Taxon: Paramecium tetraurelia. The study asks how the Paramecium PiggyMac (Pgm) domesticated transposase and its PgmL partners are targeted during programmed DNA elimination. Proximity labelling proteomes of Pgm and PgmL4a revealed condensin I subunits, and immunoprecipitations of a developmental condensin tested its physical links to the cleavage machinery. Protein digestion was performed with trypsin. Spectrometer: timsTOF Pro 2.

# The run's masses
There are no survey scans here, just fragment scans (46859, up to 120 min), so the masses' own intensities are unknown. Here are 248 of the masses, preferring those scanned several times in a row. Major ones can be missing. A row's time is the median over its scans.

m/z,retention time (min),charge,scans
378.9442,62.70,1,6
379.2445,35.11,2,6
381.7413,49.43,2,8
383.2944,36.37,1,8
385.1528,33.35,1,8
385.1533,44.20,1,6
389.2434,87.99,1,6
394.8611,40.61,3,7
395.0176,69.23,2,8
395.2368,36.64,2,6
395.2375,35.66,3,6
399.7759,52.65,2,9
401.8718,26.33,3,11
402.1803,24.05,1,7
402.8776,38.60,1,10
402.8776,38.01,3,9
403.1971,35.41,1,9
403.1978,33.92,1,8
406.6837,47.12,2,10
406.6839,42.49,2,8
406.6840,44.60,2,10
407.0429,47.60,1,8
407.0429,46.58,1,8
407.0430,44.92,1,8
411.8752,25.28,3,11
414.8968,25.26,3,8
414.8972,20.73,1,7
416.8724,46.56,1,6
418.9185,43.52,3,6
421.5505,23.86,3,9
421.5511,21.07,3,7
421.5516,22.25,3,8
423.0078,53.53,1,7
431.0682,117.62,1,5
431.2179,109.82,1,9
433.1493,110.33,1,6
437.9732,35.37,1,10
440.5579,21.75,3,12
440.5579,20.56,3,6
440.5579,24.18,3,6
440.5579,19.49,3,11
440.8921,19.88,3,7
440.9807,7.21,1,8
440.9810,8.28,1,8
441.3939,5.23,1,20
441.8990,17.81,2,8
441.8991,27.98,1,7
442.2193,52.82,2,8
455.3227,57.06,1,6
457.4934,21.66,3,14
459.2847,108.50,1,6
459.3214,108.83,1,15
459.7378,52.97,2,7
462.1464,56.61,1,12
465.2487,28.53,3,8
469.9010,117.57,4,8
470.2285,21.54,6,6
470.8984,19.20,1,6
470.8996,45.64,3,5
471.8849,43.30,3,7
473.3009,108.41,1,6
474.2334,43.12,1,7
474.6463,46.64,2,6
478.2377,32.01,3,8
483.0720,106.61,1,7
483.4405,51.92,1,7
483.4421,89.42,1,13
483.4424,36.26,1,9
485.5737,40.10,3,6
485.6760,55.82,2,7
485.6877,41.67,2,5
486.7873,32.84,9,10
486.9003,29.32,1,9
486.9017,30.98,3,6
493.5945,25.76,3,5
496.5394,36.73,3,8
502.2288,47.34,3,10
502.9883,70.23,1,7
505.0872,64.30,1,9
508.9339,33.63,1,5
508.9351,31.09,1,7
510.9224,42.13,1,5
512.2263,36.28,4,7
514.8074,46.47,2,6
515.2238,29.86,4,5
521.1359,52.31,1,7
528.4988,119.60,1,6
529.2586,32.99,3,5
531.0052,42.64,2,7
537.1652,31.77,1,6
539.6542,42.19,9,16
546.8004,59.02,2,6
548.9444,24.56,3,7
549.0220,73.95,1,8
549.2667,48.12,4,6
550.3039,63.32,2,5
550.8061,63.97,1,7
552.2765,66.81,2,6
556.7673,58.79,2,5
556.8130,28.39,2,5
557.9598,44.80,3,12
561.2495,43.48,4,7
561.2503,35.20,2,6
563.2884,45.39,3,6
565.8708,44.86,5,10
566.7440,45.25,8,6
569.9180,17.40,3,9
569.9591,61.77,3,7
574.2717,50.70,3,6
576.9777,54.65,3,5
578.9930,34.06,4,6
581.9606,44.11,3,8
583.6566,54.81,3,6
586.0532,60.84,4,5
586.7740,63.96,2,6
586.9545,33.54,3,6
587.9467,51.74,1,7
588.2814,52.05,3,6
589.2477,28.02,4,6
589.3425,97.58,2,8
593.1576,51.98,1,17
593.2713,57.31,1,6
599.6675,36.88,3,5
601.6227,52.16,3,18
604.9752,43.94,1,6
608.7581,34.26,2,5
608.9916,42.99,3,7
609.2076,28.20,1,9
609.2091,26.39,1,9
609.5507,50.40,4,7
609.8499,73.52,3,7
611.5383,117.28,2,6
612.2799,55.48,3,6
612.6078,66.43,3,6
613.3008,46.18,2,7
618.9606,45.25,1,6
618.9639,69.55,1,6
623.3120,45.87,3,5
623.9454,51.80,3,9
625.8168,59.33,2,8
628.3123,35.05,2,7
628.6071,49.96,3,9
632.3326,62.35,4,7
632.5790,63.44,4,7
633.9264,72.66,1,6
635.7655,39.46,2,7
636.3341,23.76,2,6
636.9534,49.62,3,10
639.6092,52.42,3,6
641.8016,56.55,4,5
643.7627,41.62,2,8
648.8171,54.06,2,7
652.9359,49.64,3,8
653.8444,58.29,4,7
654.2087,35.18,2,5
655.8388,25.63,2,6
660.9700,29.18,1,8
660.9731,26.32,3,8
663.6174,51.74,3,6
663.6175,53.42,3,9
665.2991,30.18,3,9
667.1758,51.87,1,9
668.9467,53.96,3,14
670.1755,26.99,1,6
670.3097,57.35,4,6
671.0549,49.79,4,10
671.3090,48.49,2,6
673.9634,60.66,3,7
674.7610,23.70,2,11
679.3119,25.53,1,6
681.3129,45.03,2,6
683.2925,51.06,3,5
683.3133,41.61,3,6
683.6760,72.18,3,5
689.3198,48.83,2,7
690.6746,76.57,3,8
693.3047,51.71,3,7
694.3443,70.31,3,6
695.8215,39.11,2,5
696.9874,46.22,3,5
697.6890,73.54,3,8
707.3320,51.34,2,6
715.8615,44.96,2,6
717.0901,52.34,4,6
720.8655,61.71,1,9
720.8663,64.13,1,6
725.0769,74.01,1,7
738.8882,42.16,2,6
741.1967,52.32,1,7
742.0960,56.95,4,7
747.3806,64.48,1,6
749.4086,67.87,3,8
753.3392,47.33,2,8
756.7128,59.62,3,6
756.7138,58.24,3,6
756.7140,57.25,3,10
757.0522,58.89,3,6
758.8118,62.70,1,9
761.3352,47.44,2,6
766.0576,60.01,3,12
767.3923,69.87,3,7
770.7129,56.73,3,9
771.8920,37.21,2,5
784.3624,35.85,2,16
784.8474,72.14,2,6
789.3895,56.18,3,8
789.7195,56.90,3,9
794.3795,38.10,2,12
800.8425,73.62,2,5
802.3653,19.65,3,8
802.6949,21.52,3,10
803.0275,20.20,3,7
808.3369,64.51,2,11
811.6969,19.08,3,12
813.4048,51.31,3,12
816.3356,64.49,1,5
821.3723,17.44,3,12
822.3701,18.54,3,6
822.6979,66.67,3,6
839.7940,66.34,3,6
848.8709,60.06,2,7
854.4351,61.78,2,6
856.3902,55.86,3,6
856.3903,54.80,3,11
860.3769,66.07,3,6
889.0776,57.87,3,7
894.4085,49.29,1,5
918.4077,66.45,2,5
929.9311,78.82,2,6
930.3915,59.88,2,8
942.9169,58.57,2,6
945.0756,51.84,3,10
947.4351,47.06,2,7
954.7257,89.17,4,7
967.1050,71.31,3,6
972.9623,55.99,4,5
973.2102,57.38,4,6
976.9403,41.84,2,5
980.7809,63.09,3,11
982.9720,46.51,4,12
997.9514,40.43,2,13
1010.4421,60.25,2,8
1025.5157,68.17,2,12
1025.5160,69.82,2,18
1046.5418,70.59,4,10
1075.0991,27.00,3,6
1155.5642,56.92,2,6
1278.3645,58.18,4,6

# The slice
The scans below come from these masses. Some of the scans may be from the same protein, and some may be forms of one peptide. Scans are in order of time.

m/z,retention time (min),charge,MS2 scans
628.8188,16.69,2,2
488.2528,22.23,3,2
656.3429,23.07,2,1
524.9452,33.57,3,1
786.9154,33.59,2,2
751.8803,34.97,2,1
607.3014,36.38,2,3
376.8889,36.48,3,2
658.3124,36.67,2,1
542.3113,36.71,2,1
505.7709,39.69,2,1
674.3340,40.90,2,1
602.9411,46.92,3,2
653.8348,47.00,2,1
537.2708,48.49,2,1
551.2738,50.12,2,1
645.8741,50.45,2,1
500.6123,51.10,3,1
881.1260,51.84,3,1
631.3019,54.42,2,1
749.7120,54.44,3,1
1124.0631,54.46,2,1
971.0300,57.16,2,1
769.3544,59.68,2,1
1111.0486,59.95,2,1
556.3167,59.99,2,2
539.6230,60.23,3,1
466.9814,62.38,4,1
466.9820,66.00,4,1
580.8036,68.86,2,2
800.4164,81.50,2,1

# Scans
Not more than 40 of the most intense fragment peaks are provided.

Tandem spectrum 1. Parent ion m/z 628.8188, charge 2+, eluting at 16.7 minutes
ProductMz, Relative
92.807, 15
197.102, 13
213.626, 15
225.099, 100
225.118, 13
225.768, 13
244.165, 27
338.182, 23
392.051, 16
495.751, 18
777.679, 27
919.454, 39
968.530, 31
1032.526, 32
Top candidate: SHIEM(ox)LASQPK, 90%
Ion assignments: 225.10: b2; 919.45: y8; 244.17: y2; 338.18: b3; 197.10: a2

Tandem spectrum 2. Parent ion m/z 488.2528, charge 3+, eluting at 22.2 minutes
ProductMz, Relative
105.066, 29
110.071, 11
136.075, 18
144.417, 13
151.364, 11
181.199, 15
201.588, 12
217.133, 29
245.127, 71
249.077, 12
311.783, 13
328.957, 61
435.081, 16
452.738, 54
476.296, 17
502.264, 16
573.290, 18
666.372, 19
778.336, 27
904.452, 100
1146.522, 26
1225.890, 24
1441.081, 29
Top candidate: SQPFVPPHAGSNPK, 60% / other, 40%
Ion assignments: 904.45: y9; 452.74: y9++; 573.29: y6; 502.26: y5; 110.07: immonium H

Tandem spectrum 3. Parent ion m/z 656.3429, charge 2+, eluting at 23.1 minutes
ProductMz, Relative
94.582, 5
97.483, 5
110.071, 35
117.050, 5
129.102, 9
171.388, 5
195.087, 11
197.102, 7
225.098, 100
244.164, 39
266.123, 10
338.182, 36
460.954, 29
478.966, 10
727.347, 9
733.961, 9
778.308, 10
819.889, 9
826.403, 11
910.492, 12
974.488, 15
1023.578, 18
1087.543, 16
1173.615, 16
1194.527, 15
Top candidate: SHIEM(ox)LVNQPK, 95%
Ion assignments: 225.10: b2; 244.16: y2; 338.18: b3; 110.07: immonium H; 1023.58: y9-CH4SO; 974.49: y8; 910.49: y8-CH4SO; 826.40: b7; 727.35: b6; 129.10: y1-H2O; 197.10: a2

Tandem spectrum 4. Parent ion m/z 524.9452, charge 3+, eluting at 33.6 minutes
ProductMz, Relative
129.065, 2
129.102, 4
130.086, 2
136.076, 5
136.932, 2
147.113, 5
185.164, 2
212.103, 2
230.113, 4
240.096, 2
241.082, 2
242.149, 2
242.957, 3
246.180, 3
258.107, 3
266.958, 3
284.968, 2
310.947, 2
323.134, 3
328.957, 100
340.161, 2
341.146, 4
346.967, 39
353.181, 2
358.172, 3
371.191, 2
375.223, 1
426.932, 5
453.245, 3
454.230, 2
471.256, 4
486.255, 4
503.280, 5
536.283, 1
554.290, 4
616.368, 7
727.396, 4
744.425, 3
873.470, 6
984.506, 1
Top candidate: QTQLTQEQIQEVK, 99%
Ion assignments: 616.37: y5; 873.47: y7; 503.28: y4; 147.11: y1; 486.26: y4-NH3; 341.15: b3-NH3; 727.40: y6-NH3; 129.10: y1-H2O; 230.11: b2; 471.26: b4; 554.29: b5-H2O; 358.17: b3; 246.18: y2; 453.25: b4-H2O; 744.43: y6; 130.09: y1-NH3; 340.16: b3-H2O; 454.23: b4-NH3; 353.18: int. EQI-H2O; 371.19: int. EQI; 212.10: b2-H2O; 984.51: y8-NH3; 375.22: y3

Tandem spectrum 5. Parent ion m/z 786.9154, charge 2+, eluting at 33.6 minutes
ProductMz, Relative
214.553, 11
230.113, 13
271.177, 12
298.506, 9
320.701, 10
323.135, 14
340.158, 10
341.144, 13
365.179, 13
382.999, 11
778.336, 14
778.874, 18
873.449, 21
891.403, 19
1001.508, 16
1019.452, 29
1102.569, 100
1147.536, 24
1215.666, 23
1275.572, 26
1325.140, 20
Top candidate: QTQLTQEQIQEVK, 90%
Ion assignments: 1102.57: y9; 1215.67: y10; 1001.51: y8; 341.14: b3-NH3; 230.11: b2; 340.16: b3-H2O

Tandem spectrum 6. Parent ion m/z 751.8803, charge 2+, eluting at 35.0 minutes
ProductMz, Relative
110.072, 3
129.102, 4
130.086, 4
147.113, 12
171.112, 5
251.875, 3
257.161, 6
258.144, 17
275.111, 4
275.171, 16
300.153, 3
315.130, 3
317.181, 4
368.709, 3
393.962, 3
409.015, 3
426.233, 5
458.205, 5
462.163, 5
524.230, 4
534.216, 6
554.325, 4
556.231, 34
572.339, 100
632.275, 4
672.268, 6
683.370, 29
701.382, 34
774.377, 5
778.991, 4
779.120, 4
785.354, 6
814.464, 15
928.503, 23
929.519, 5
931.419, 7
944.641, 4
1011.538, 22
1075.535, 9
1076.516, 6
Top candidate: IGEQM(ox)NIEPSIQK, 99%
Ion assignments: 572.34: y5; 701.38: y6; 683.37: y6-H2O; 928.50: y8; 1011.54: y9-CH4SO; 258.14: y2-NH3; 275.17: y2; 814.46: y7; 147.11: y1; 1075.54: y9; 931.42: b8; 785.35: b7-NH3; 257.16: y2-H2O; 672.27: b6-NH3; 462.16: int. GEQM(ox); 426.23: int. PSIQ; 171.11: b2; 554.33: y5-H2O; 130.09: y1-NH3; 129.10: y1-H2O; 300.15: b3; 315.13: int. GEQ

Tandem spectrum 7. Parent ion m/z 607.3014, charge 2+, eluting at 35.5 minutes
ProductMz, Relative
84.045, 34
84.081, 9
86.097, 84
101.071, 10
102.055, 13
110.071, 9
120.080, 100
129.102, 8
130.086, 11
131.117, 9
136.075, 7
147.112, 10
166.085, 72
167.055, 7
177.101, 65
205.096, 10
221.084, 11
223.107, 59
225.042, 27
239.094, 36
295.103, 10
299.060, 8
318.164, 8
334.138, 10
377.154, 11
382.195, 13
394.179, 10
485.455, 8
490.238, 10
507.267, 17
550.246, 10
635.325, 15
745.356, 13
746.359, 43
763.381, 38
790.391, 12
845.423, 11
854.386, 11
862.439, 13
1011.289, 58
Top candidate: QQHLQQVEGF, 50% / QQHIQQVEGF, 50%
Ion assignments, assuming the first: 120.08: immonium F; 86.10: immonium L/I; 166.09: y1; 223.11: y2; 746.36: b6-NH3; 763.38: b6; 84.05: immonium E-H2O; 507.27: b4; 635.33: b5; 862.44: b7; 382.20: b6++; 102.06: immonium E; 845.42: b7-NH3; 377.15: b3-NH3; 490.24: b4-NH3; 101.07: a1; 205.10: y2-H2O; 394.18: b3; 334.14: y3-H2O; 110.07: immonium H; 318.16: b5++

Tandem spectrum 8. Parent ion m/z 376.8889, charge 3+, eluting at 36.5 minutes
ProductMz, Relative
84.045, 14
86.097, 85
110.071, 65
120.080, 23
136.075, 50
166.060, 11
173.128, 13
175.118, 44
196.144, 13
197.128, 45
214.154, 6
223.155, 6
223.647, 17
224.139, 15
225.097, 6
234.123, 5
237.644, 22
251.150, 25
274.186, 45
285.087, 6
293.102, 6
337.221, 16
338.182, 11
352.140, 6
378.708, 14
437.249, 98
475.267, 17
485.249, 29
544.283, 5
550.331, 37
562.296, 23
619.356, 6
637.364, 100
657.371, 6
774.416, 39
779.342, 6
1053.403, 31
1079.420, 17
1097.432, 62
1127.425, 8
Top candidate: QLLHSLYVR, 99%
Ion assignments: 637.36: y5; 437.25: y3; 86.10: immonium L/I; 110.07: immonium H; 136.08: immonium Y; 274.19: y2; 175.12: y1; 774.42: y6; 550.33: y4; 251.15: int. LH; 562.30: b5-NH3; 237.64: b4-H2O++; 475.27: b4-NH3; 337.22: b3-H2O; 224.14: b2-H2O; 378.71: y6-H2O++; 84.05: immonium Q-NH3; 338.18: int. LHS; 619.36: y5-H2O; 214.15: a2; 225.10: int. HS; 223.16: int. LH-CO

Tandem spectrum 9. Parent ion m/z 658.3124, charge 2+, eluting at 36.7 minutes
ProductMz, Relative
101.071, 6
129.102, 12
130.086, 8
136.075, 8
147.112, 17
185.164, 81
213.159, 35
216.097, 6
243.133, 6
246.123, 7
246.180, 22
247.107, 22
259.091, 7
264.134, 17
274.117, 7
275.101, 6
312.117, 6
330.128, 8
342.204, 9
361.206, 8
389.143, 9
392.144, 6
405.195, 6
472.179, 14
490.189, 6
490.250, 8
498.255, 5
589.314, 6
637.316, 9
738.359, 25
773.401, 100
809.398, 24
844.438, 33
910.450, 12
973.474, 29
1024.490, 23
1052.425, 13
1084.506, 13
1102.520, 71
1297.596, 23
Top candidate: QYNTATFEDVK, 99%
Ion assignments: 738.36: y6; 809.40: y7; 1024.49: y9; 246.18: y2; 264.13: a2; 147.11: y1; 1052.43: b9-H2O; 910.45: y8; 129.10: y1-H2O; 637.32: y5; 389.14: b3-NH3; 361.21: y3; 136.08: immonium Y; 130.09: y1-NH3; 490.25: y4; 274.12: b2-H2O; 275.10: b2-NH3; 490.19: b4-NH3; 392.14: int. FED; 101.07: a1
Another precursor seems to contribute: VIEEAPSALEEK, 2+, precursor 657.84. Ions: 213.16: b2; 342.20: b3; 405.20: y3; 589.31: y5; 773.40: y7; 844.44: y8; 973.47: y9; 1102.52: y10

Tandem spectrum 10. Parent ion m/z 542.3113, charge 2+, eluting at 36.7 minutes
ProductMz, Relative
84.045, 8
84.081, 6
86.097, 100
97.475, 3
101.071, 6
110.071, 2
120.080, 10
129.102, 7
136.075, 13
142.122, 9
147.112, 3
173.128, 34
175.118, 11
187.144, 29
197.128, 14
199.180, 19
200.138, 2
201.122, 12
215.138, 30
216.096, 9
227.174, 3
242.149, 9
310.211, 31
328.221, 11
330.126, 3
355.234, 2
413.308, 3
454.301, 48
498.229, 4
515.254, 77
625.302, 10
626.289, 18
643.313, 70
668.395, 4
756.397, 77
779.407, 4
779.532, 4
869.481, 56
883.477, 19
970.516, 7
Top candidate: LTIIQPNER, 99%
Ion assignments: 86.10: immonium L/I; 756.40: y6; 515.25: y4; 643.31: y5; 869.48: y7; 310.21: b3-H2O; 215.14: b2; 187.14: a2; 199.18: int. II-CO; 626.29: y5-NH3; 197.13: b2-H2O; 175.12: y1; 328.22: b3; 625.30: y5-H2O; 242.15: int. IQ; 84.05: immonium E-H2O; 101.07: immonium Q; 498.23: y4-NH3; 227.17: int. II; 355.23: int. IIQ

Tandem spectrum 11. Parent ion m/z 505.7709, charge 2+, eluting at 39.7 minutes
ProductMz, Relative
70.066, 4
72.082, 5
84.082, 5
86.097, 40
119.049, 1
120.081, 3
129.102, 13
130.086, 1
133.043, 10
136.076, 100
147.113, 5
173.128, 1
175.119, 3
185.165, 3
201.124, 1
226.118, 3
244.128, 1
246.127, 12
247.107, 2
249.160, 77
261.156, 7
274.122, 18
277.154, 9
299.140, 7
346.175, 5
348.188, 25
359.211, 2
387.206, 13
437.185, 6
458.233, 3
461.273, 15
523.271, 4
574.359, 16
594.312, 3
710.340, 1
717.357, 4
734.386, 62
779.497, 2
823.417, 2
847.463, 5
Top candidate: YIC(cam)LISNK, 99%
Ion assignments: 136.08: immonium Y; 249.16: a2; 734.39: y6; 86.10: immonium L/I; 348.19: y3; 274.12: int. IC(cam); 574.36: y5; 461.27: y4; 129.10: y1-H2O; 387.21: int. IC(cam)L; 246.13: int. IC(cam)-CO; 133.04: immonium C(cam); 277.15: b2; 261.16: y2; 437.19: b3; 84.08: immonium K-NH3; 147.11: y1; 847.46: y7; 717.36: y6-NH3; 201.12: int. IS; 130.09: y1-NH3; 173.13: int. IS-CO; 244.13: y2-NH3

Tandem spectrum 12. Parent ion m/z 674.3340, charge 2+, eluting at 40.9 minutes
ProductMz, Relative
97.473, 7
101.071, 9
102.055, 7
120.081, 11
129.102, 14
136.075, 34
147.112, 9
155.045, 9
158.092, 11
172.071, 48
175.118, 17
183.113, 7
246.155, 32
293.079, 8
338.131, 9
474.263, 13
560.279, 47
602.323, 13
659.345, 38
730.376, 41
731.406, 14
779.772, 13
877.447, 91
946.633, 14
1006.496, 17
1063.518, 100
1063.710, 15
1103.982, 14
Top candidate: GNLGEFQQEVAR, 99%
Ion assignments: 1063.52: y9; 877.45: y7; 172.07: b2; 730.38: y6; 246.16: y2; 1006.50: y8; 175.12: y1; 474.26: y4; 602.32: y5; 158.09: y1-NH3; 120.08: immonium F; 155.05: b2-NH3; 101.07: immonium Q; 102.06: immonium E

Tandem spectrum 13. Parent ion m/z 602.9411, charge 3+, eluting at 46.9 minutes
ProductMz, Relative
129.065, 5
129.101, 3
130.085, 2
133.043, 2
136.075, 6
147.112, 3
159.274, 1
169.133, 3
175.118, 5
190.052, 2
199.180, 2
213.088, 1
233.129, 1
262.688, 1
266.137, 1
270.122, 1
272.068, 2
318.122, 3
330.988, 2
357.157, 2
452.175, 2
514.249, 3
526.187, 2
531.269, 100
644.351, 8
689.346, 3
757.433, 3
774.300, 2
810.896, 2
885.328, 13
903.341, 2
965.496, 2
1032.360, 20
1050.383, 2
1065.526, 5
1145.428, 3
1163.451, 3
Top candidate: EC(cam)SNHFQM(ox)LIPVC(cam)R, 90%
Ion assignments: 531.27: y4; 1032.36: b8-H2O; 885.33: b7-H2O; 644.35: y5; 175.12: y1; 757.43: y6; 1163.45: b9; 1145.43: b9-H2O; 318.12: y2-NH3; 514.25: y4-NH3; 903.34: b7; 272.07: b2-H2O; 1050.38: b8; 452.18: b7++; 357.16: int. PVC(cam); 133.04: immonium C(cam); 266.14: y4++

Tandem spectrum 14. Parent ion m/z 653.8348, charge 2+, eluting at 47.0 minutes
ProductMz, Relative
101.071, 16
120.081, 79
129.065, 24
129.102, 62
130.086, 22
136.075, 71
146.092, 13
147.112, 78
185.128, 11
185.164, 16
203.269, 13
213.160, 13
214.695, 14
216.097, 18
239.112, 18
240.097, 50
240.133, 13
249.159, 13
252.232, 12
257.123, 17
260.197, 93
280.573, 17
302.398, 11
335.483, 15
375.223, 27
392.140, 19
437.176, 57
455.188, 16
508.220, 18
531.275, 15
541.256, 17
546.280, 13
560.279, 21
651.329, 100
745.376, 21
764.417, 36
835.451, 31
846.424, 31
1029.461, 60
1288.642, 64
Top candidate: QQNTAIFEDIK, 99%
Ion assignments: 651.33: y5; 260.20: y2; 120.08: immonium F; 147.11: y1; 129.10: y1-H2O; 1029.46: b9-H2O; 240.10: b2-NH3; 764.42: y6; 835.45: y7; 375.22: y3; 130.09: y1-NH3; 392.14: int. FED; 216.10: int. NT; 239.11: b2-H2O; 257.12: b2; 455.19: b4-NH3; 101.07: a1; 185.13: int. AI

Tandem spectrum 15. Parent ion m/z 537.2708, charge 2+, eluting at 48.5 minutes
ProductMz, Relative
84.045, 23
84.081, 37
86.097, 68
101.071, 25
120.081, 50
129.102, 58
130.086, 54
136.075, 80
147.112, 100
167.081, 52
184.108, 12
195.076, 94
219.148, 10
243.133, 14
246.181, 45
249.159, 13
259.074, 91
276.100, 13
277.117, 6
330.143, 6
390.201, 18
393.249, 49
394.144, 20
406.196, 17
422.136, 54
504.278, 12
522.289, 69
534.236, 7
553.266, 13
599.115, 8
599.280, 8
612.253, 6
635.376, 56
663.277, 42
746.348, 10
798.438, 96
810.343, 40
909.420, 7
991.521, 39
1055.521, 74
Top candidate: QM(ox)YLEFVK, 99%
Ion assignments: 147.11: y1; 798.44: y6; 259.07: b2-NH3; 136.08: immonium Y; 522.29: y4; 86.10: immonium L/I; 129.10: y1-H2O; 635.38: y5; 130.09: y1-NH3; 422.14: b3-NH3; 120.08: immonium F; 393.25: y3; 246.18: y2; 663.28: b5-H2O; 810.34: b6-H2O; 84.08: immonium K-NH3; 101.07: a1; 84.05: immonium E-H2O; 390.20: int. LEF; 406.20: int. YLE; 243.13: int. LE; 553.27: int. YLEF; 276.10: b2; 504.28: y4-H2O; 534.24: b4-H2O; 909.42: b7-H2O; 277.12: int. EF

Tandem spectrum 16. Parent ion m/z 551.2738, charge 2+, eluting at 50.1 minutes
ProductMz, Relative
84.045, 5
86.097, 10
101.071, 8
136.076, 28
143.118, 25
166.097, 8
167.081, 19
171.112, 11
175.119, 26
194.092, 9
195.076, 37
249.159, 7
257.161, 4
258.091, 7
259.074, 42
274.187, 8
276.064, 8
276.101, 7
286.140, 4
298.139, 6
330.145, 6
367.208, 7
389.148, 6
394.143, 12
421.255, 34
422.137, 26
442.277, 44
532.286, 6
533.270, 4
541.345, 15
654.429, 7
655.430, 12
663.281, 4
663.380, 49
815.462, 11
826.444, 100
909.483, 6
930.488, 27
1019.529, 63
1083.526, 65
Top candidate: QM(ox)YLEFVR, 99%
Ion assignments: 826.44: y6; 663.38: y5; 259.07: b2-NH3; 421.26: y3; 136.08: immonium Y; 422.14: b3-NH3; 175.12: y1; 86.10: immonium L/I; 274.19: y2; 101.07: a1; 258.09: b2-H2O; 276.10: b2; 909.48: y7-CH4SO; 532.29: y4-H2O; 84.05: immonium E-H2O; 257.16: y2-NH3; 533.27: y4-NH3; 663.28: b5-H2O
Another precursor seems to contribute: AVDC(cam)LVPIGR, 2+, precursor 550.30. Ions: 171.11: b2; 286.14: b3; 442.28: y4; 541.35: y5; 654.43: y6

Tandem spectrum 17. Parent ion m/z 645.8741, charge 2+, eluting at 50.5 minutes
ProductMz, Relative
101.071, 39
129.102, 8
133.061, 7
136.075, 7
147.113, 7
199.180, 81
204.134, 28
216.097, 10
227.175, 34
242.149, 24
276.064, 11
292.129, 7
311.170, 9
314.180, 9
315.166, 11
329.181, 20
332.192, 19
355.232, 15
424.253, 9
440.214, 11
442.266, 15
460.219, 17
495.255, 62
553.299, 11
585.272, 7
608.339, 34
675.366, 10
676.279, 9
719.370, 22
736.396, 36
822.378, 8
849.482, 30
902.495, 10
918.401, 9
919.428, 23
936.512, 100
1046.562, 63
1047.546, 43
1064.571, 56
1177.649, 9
Top candidate: ILQSLQIYQGK, 99%
Ion assignments: 936.51: y8; 199.18: a2; 1046.56: y9-H2O; 495.26: y4; 1064.57: y9; 1047.55: y9-NH3; 101.07: immonium Q; 736.40: y6; 227.18: b2; 608.34: y5; 849.48: y7; 204.13: y2; 242.15: int. LQ; 719.37: y6-NH3; 329.18: int. LQS; 332.19: y3; 442.27: b4; 355.23: b3; 315.17: y3-NH3; 216.10: int. QS; 1177.65: y10; 311.17: int. LQS-H2O; 424.25: b4-H2O; 314.18: y3-H2O; 129.10: y1-H2O; 147.11: y1; 292.13: int. YQ; 136.08: immonium Y

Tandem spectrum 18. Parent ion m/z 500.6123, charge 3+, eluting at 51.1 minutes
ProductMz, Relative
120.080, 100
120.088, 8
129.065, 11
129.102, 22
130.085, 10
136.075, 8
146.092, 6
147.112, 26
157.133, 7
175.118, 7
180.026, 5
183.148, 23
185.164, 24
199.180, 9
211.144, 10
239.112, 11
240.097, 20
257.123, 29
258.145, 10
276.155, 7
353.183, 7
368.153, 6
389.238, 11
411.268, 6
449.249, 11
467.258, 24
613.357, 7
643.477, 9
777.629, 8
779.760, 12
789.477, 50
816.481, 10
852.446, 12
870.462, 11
Top candidate: QQPIFQQQILEK, 99%
Ion assignments: 120.08: immonium F; 257.12: b2; 147.11: y1; 467.26: b4; 183.15: int. PI-CO; 129.10: y1-H2O; 240.10: b2-NH3; 239.11: b2-H2O; 449.25: b4-H2O; 389.24: y3; 258.15: y2-H2O; 211.14: int. PI; 130.09: y1-NH3; 613.36: y5-NH3; 276.16: y2

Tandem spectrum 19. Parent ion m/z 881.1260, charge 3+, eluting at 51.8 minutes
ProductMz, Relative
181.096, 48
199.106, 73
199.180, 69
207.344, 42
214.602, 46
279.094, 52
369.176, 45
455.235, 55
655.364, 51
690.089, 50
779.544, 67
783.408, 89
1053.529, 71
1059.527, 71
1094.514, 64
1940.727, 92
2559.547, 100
Top candidate: LLPTVSSVQM(ox)ISTSQAAQQSINH(cam)K, 40% / other, 60%
Ion assignments: 783.41: y6; 1059.53: y19++; 1053.53: y9; 199.18: a2; 455.24: y3; 655.36: y5

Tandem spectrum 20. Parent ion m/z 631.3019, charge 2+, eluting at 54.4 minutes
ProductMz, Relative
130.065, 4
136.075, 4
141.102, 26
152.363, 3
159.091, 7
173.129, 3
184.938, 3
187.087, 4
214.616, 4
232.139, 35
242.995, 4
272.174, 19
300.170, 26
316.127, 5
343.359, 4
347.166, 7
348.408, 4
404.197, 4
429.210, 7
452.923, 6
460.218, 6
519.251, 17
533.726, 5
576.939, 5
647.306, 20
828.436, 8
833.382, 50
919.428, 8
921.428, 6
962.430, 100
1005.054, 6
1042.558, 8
Top candidate: IWEWQTAN(deam)GR, 99%
Ion assignments: 962.43: y8; 833.38: y7; 232.14: y2; 300.17: b2; 647.31: y6; 272.17: a2; 519.25: y5; 159.09: immonium W; 347.17: y3; 429.21: b3; 316.13: int. WE

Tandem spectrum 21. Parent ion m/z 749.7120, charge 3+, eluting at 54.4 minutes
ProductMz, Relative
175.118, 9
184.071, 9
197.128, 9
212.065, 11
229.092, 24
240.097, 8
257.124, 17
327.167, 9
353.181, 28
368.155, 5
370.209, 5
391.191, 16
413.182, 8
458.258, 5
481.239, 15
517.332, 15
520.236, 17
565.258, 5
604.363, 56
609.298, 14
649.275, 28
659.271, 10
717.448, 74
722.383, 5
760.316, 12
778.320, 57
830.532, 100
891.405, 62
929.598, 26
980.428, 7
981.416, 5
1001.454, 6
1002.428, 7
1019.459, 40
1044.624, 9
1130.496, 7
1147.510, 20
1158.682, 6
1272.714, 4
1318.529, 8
Top candidate: NNTTTNNNTNNDVIISGSILK, 99%
Ion assignments: 830.53: y8; 717.45: y7; 604.36: y6; 929.60: y9; 229.09: b2; 517.33: y5; 760.32: b7; 212.07: b2-NH3; 1044.62: y10; 1318.53: b12; 1272.71: y12

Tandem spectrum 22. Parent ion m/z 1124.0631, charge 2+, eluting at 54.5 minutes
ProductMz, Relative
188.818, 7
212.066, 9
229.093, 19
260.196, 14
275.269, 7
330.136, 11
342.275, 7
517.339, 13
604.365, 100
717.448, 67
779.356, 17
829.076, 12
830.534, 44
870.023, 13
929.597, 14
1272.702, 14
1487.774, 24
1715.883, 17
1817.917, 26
The same neutral mass as scan 21, at another charge and at about the same time. Recurring here: that scan's b2, y5, y6, y7, y8, y9 and y12.
Top candidate: NNTTTNNNTNNDVIISGSILK, 99%
Ion assignments: 604.37: y6; 717.45: y7; 830.53: y8; 229.09: b2; 1715.88: y16; 1272.70: y12; 260.20: y2; 929.60: y9; 517.34: y5; 330.14: b3; 212.07: b2-NH3

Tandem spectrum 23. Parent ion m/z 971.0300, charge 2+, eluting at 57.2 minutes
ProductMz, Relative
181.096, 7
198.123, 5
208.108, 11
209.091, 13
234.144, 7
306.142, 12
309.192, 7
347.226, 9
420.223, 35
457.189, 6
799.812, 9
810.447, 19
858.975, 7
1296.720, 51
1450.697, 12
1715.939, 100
Top candidate: QPPPPQPQQQIQNILSK, 90%
Ion assignments: 1715.94: y15; 1296.72: y11; 420.22: b4; 209.09: b2-NH3; 306.14: b3-NH3; 208.11: b2-H2O; 347.23: y3; 234.14: y2; 198.12: a2

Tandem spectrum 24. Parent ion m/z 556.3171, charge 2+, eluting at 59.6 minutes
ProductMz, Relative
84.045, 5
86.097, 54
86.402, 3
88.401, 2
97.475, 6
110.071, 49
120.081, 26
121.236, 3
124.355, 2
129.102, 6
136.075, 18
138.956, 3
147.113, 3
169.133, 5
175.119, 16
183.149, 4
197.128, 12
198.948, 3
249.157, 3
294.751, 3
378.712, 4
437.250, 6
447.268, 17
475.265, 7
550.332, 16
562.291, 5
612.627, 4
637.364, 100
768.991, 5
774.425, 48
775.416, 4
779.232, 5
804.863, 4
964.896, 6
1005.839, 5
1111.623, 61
Compared with scan 8, the neutral mass is about 17.03 Da lighter. The peaks in common include scan 8's y1, y3, y4, y5 and y6.
Top candidate: (pyro)-QLLHSLYVR, 99%
Ion assignments: 637.36: y5; 1111.62: p; 86.10: immonium L/I; 110.07: immonium H; 774.43: y6; 136.08: immonium Y; 447.27: a4; 175.12: y1; 550.33: y4; 197.13: a2; 475.27: b4; 437.25: y3; 84.05: a1; 562.29: b5; 378.71: y6-H2O++

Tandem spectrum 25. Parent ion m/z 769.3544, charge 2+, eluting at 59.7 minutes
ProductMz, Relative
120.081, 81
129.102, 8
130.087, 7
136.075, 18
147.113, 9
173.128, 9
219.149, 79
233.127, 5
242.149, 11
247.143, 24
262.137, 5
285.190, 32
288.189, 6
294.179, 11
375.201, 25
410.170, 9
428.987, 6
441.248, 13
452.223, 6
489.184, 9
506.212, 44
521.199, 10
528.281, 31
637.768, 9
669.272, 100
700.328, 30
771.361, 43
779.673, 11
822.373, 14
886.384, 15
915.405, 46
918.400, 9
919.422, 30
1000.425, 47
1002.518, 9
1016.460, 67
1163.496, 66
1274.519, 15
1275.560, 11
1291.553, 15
Top candidate: FVQYNDAGDSFFK, 99%
Ion assignments: 120.08: immonium F; 219.15: a2; 1163.50: y10; 1000.43: y9; 771.36: y7; 528.28: y4; 700.33: y6; 375.20: b3; 247.14: b2; 136.08: immonium Y; 886.38: y8; 1291.55: y11; 1274.52: y11-NH3; 441.25: y3; 294.18: y2; 521.20: int. QYND; 637.77: y11-NH3++; 147.11: y1; 129.10: y1-H2O; 130.09: y1-NH3

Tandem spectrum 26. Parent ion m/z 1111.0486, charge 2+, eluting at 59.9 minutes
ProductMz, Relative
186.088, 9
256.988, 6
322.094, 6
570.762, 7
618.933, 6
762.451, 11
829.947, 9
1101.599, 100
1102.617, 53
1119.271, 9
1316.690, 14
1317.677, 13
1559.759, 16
Top candidate: ANVTFEDQSQPQNGGIQFIK, 90%
Ion assignments: 1101.60: y10; 1559.76: y14; 1316.69: y12; 762.45: y7; 186.09: b2

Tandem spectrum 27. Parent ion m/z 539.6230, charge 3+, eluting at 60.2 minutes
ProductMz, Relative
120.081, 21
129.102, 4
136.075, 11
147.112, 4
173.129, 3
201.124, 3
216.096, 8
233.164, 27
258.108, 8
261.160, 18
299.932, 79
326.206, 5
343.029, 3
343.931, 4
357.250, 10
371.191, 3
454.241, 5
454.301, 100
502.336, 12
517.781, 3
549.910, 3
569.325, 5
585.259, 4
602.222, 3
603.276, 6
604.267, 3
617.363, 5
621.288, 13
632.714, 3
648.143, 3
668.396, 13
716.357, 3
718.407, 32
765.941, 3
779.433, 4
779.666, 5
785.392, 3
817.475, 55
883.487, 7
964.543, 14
Top candidate: QEIYSLSQVDPPIK, 99%
Ion assignments: 454.30: y4; 668.40: y6; 621.29: b5; 136.08: immonium Y; 357.25: y3; 258.11: b2; 883.49: y8; 603.28: b5-H2O; 569.33: y5; 147.11: y1; 779.43: y7-NH3; 129.10: y1-H2O; 716.36: b6-H2O; 371.19: b3; 604.27: b5-NH3

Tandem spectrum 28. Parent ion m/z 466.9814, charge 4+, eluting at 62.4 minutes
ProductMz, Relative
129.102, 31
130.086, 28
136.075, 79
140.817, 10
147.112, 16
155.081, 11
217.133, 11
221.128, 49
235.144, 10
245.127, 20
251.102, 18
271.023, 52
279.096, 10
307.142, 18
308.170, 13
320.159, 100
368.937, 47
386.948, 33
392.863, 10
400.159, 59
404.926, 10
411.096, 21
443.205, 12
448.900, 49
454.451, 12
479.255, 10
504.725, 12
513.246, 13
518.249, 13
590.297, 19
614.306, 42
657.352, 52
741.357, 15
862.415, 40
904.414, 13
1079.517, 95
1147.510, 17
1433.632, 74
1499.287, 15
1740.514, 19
Top candidate: FDHILDYVTFGHIC(cam)K, 50% / FDHIIDYVTFGHIC(cam)K, 50%
Ion assignments, assuming the first: 136.08: immonium Y; 400.16: b3; 614.31: y5; 862.42: y7; 129.10: y1-H2O; 130.09: y1-NH3; 307.14: y2; 147.11: y1; 741.36: b6; 513.25: b4; 904.41: b7; 308.17: int. GHI; 479.26: int. DHIL

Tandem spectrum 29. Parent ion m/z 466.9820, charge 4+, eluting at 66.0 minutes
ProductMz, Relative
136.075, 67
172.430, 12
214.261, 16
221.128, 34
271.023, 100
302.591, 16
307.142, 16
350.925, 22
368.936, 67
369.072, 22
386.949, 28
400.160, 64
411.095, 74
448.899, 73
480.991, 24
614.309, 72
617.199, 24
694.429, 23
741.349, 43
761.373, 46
Top candidate: FDHILDYVTFGHIC(cam)K, 45% / FDHIIDYVTFGHIC(cam)K, 45%
Ion assignments, assuming the first: 614.31: y5; 136.08: immonium Y; 400.16: b3; 761.37: y6; 741.35: b6; 307.14: y2

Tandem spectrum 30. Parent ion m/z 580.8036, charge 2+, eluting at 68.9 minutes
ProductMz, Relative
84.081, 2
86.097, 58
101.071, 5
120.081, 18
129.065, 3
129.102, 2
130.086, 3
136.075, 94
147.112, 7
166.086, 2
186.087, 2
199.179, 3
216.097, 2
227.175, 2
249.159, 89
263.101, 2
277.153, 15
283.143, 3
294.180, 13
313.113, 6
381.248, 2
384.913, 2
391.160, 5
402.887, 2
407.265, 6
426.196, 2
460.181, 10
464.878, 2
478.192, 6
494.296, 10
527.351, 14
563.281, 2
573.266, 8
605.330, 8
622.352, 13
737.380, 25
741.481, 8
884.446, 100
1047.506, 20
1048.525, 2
Top candidate: LYFDQSIFK, 99%
Ion assignments: 884.45: y7; 136.08: immonium Y; 249.16: a2; 86.10: immonium L/I; 737.38: y6; 1047.51: y8; 120.08: immonium F; 277.15: b2; 294.18: y2; 622.35: y5; 494.30: y4; 605.33: y5-NH3; 147.11: y1; 478.19: int. FDQS; 407.27: y3; 391.16: int. FDQ; 101.07: immonium Q; 130.09: y1-NH3; 129.10: y1-H2O; 263.10: int. FD; 84.08: immonium K-NH3; 216.10: int. QS

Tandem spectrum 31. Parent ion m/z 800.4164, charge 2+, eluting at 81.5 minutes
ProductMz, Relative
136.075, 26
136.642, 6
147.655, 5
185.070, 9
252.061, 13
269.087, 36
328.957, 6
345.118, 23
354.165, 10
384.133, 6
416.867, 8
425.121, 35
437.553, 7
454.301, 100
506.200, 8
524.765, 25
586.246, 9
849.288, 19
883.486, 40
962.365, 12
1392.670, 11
Relative to scan 27, this peptide measures about 17.03 Da lighter. The peaks in common include that scan's y4 and y8. Shifted by that mass: scan 27's b3 to 354.17.
Top candidate: (pyro)-QEIYSLSQVDPPIK, 60% / other, 40%
Ion assignments: 454.30: y4; 883.49: y8; 136.08: immonium Y; 354.17: b3; 586.25: b5-H2O

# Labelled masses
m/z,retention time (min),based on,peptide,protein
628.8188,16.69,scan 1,SHIEM(ox)LASQPK,PiggyBac transposable element-derived protein domain-containing protein (A0D1N4)
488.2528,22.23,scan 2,SQPFVPPHAGSNPK (uncertain),"PiggyBac transposable element-derived protein domain-containing protein (A0D1N4), if the peptide is right"
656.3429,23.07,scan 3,SHIEM(ox)LVNQPK,a variant or close relative of PiggyBac transposable element-derived protein domain-containing protein (A0D1N4)
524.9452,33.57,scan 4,QTQLTQEQIQEVK,a variant or close relative of PiggyBac transposable element-derived protein domain-containing protein (A0D1N4)
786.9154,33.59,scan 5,QTQLTQEQIQEVK,a variant or close relative of PiggyBac transposable element-derived protein domain-containing protein (A0D1N4)
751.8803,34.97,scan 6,IGEQM(ox)NIEPSIQK,PiggyBac transposable element-derived protein domain-containing protein (A0D1N4)
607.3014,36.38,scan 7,QQHLQQVEGF (I or L uncertain),PiggyBac transposable element-derived protein domain-containing protein (A0D1N4)
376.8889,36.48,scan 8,QLLHSLYVR,a variant or close relative of PiggyBac transposable element-derived protein domain-containing protein (A0D1N4)
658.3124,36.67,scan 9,QYNTATFEDVK,FAD/NAD(P)-binding domain-containing protein (A0BR74)
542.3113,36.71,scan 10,LTIIQPNER,a variant or close relative of FAD/NAD(P)-binding domain-containing protein (A0BR74)
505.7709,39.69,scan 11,YIC(cam)LISNK,PiggyBac transposable element-derived protein domain-containing protein (A0D1N4)
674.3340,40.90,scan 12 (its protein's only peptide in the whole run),GNLGEFQQEVAR,PCI domain-containing protein (A0BUN6) (rests on one peptide)
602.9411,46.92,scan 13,EC(cam)SNHFQM(ox)LIPVC(cam)R,PiggyBac transposable element-derived protein domain-containing protein (A0D1N4)
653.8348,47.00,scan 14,QQNTAIFEDIK,a variant or close relative of FAD/NAD(P)-binding domain-containing protein (A0BR74)
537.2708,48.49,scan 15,QM(ox)YLEFVK,PiggyBac transposable element-derived protein domain-containing protein (A0D1N4)
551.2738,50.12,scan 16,QM(ox)YLEFVR,a variant or close relative of PiggyBac transposable element-derived protein domain-containing protein (A0D1N4)
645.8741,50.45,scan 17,ILQSLQIYQGK,PiggyBac transposable element-derived protein domain-containing protein (A0D1N4)
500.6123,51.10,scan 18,QQPIFQQQILEK,a variant or close relative of PiggyBac transposable element-derived protein domain-containing protein (A0D1N4)
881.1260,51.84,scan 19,LLPTVSSVQM(ox)ISTSQAAQQSINH(cam)K (only a guess),"a variant or close relative of PiggyBac transposable element-derived protein domain-containing protein (A0D1N4), if the peptide is right"
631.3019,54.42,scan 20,IWEWQTAN(deam)GR,FAD/NAD(P)-binding domain-containing protein (A0BR74)
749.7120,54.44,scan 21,NNTTTNNNTNNDVIISGSILK,PiggyBac transposable element-derived protein domain-containing protein (A0D1N4)
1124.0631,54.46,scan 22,NNTTTNNNTNNDVIISGSILK,PiggyBac transposable element-derived protein domain-containing protein (A0D1N4)
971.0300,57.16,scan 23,QPPPPQPQQQIQNILSK,PiggyBac transposable element-derived protein domain-containing protein (A0D1N4)
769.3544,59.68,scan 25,FVQYNDAGDSFFK,FAD/NAD(P)-binding domain-containing protein (A0BR74)
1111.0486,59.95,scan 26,ANVTFEDQSQPQNGGIQFIK,a variant or close relative of PiggyBac transposable element-derived protein domain-containing protein (A0D1N4)
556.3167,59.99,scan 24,(pyro)-QLLHSLYVR,a variant or close relative of PiggyBac transposable element-derived protein domain-containing protein (A0D1N4)
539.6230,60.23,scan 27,QEIYSLSQVDPPIK,a variant or close relative of PiggyBac transposable element-derived protein domain-containing protein (A0D1N4)
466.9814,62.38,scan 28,FDHILDYVTFGHIC(cam)K (I or L uncertain),PiggyBac transposable element-derived protein domain-containing protein (A0D1N4)
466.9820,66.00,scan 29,FDHILDYVTFGHIC(cam)K (I or L uncertain),PiggyBac transposable element-derived protein domain-containing protein (A0D1N4)
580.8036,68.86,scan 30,LYFDQSIFK,PiggyBac transposable element-derived protein domain-containing protein (A0D1N4)
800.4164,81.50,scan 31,(pyro)-QEIYSLSQVDPPIK (uncertain),"a variant or close relative of PiggyBac transposable element-derived protein domain-containing protein (A0D1N4), if the peptide is right"

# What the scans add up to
- Scans 1, 3, 4, 5, 6, 7, 8, 11, 13, 15, 16, 17, 18, 21, 22, 23, 24, 26, 27, 28, 29 and 30: 18 peptides of PiggyBac transposable element-derived protein domain-containing protein (GSPATT00012475001, A0D1N4) or of its close relatives. Scans 2, 19 and 31 may belong here too.
- Scans 9, 10, 14, 20 and 25: 5 peptides of FAD/NAD(P)-binding domain-containing protein (GSPATT00031271001, A0BR74) or of its close relatives.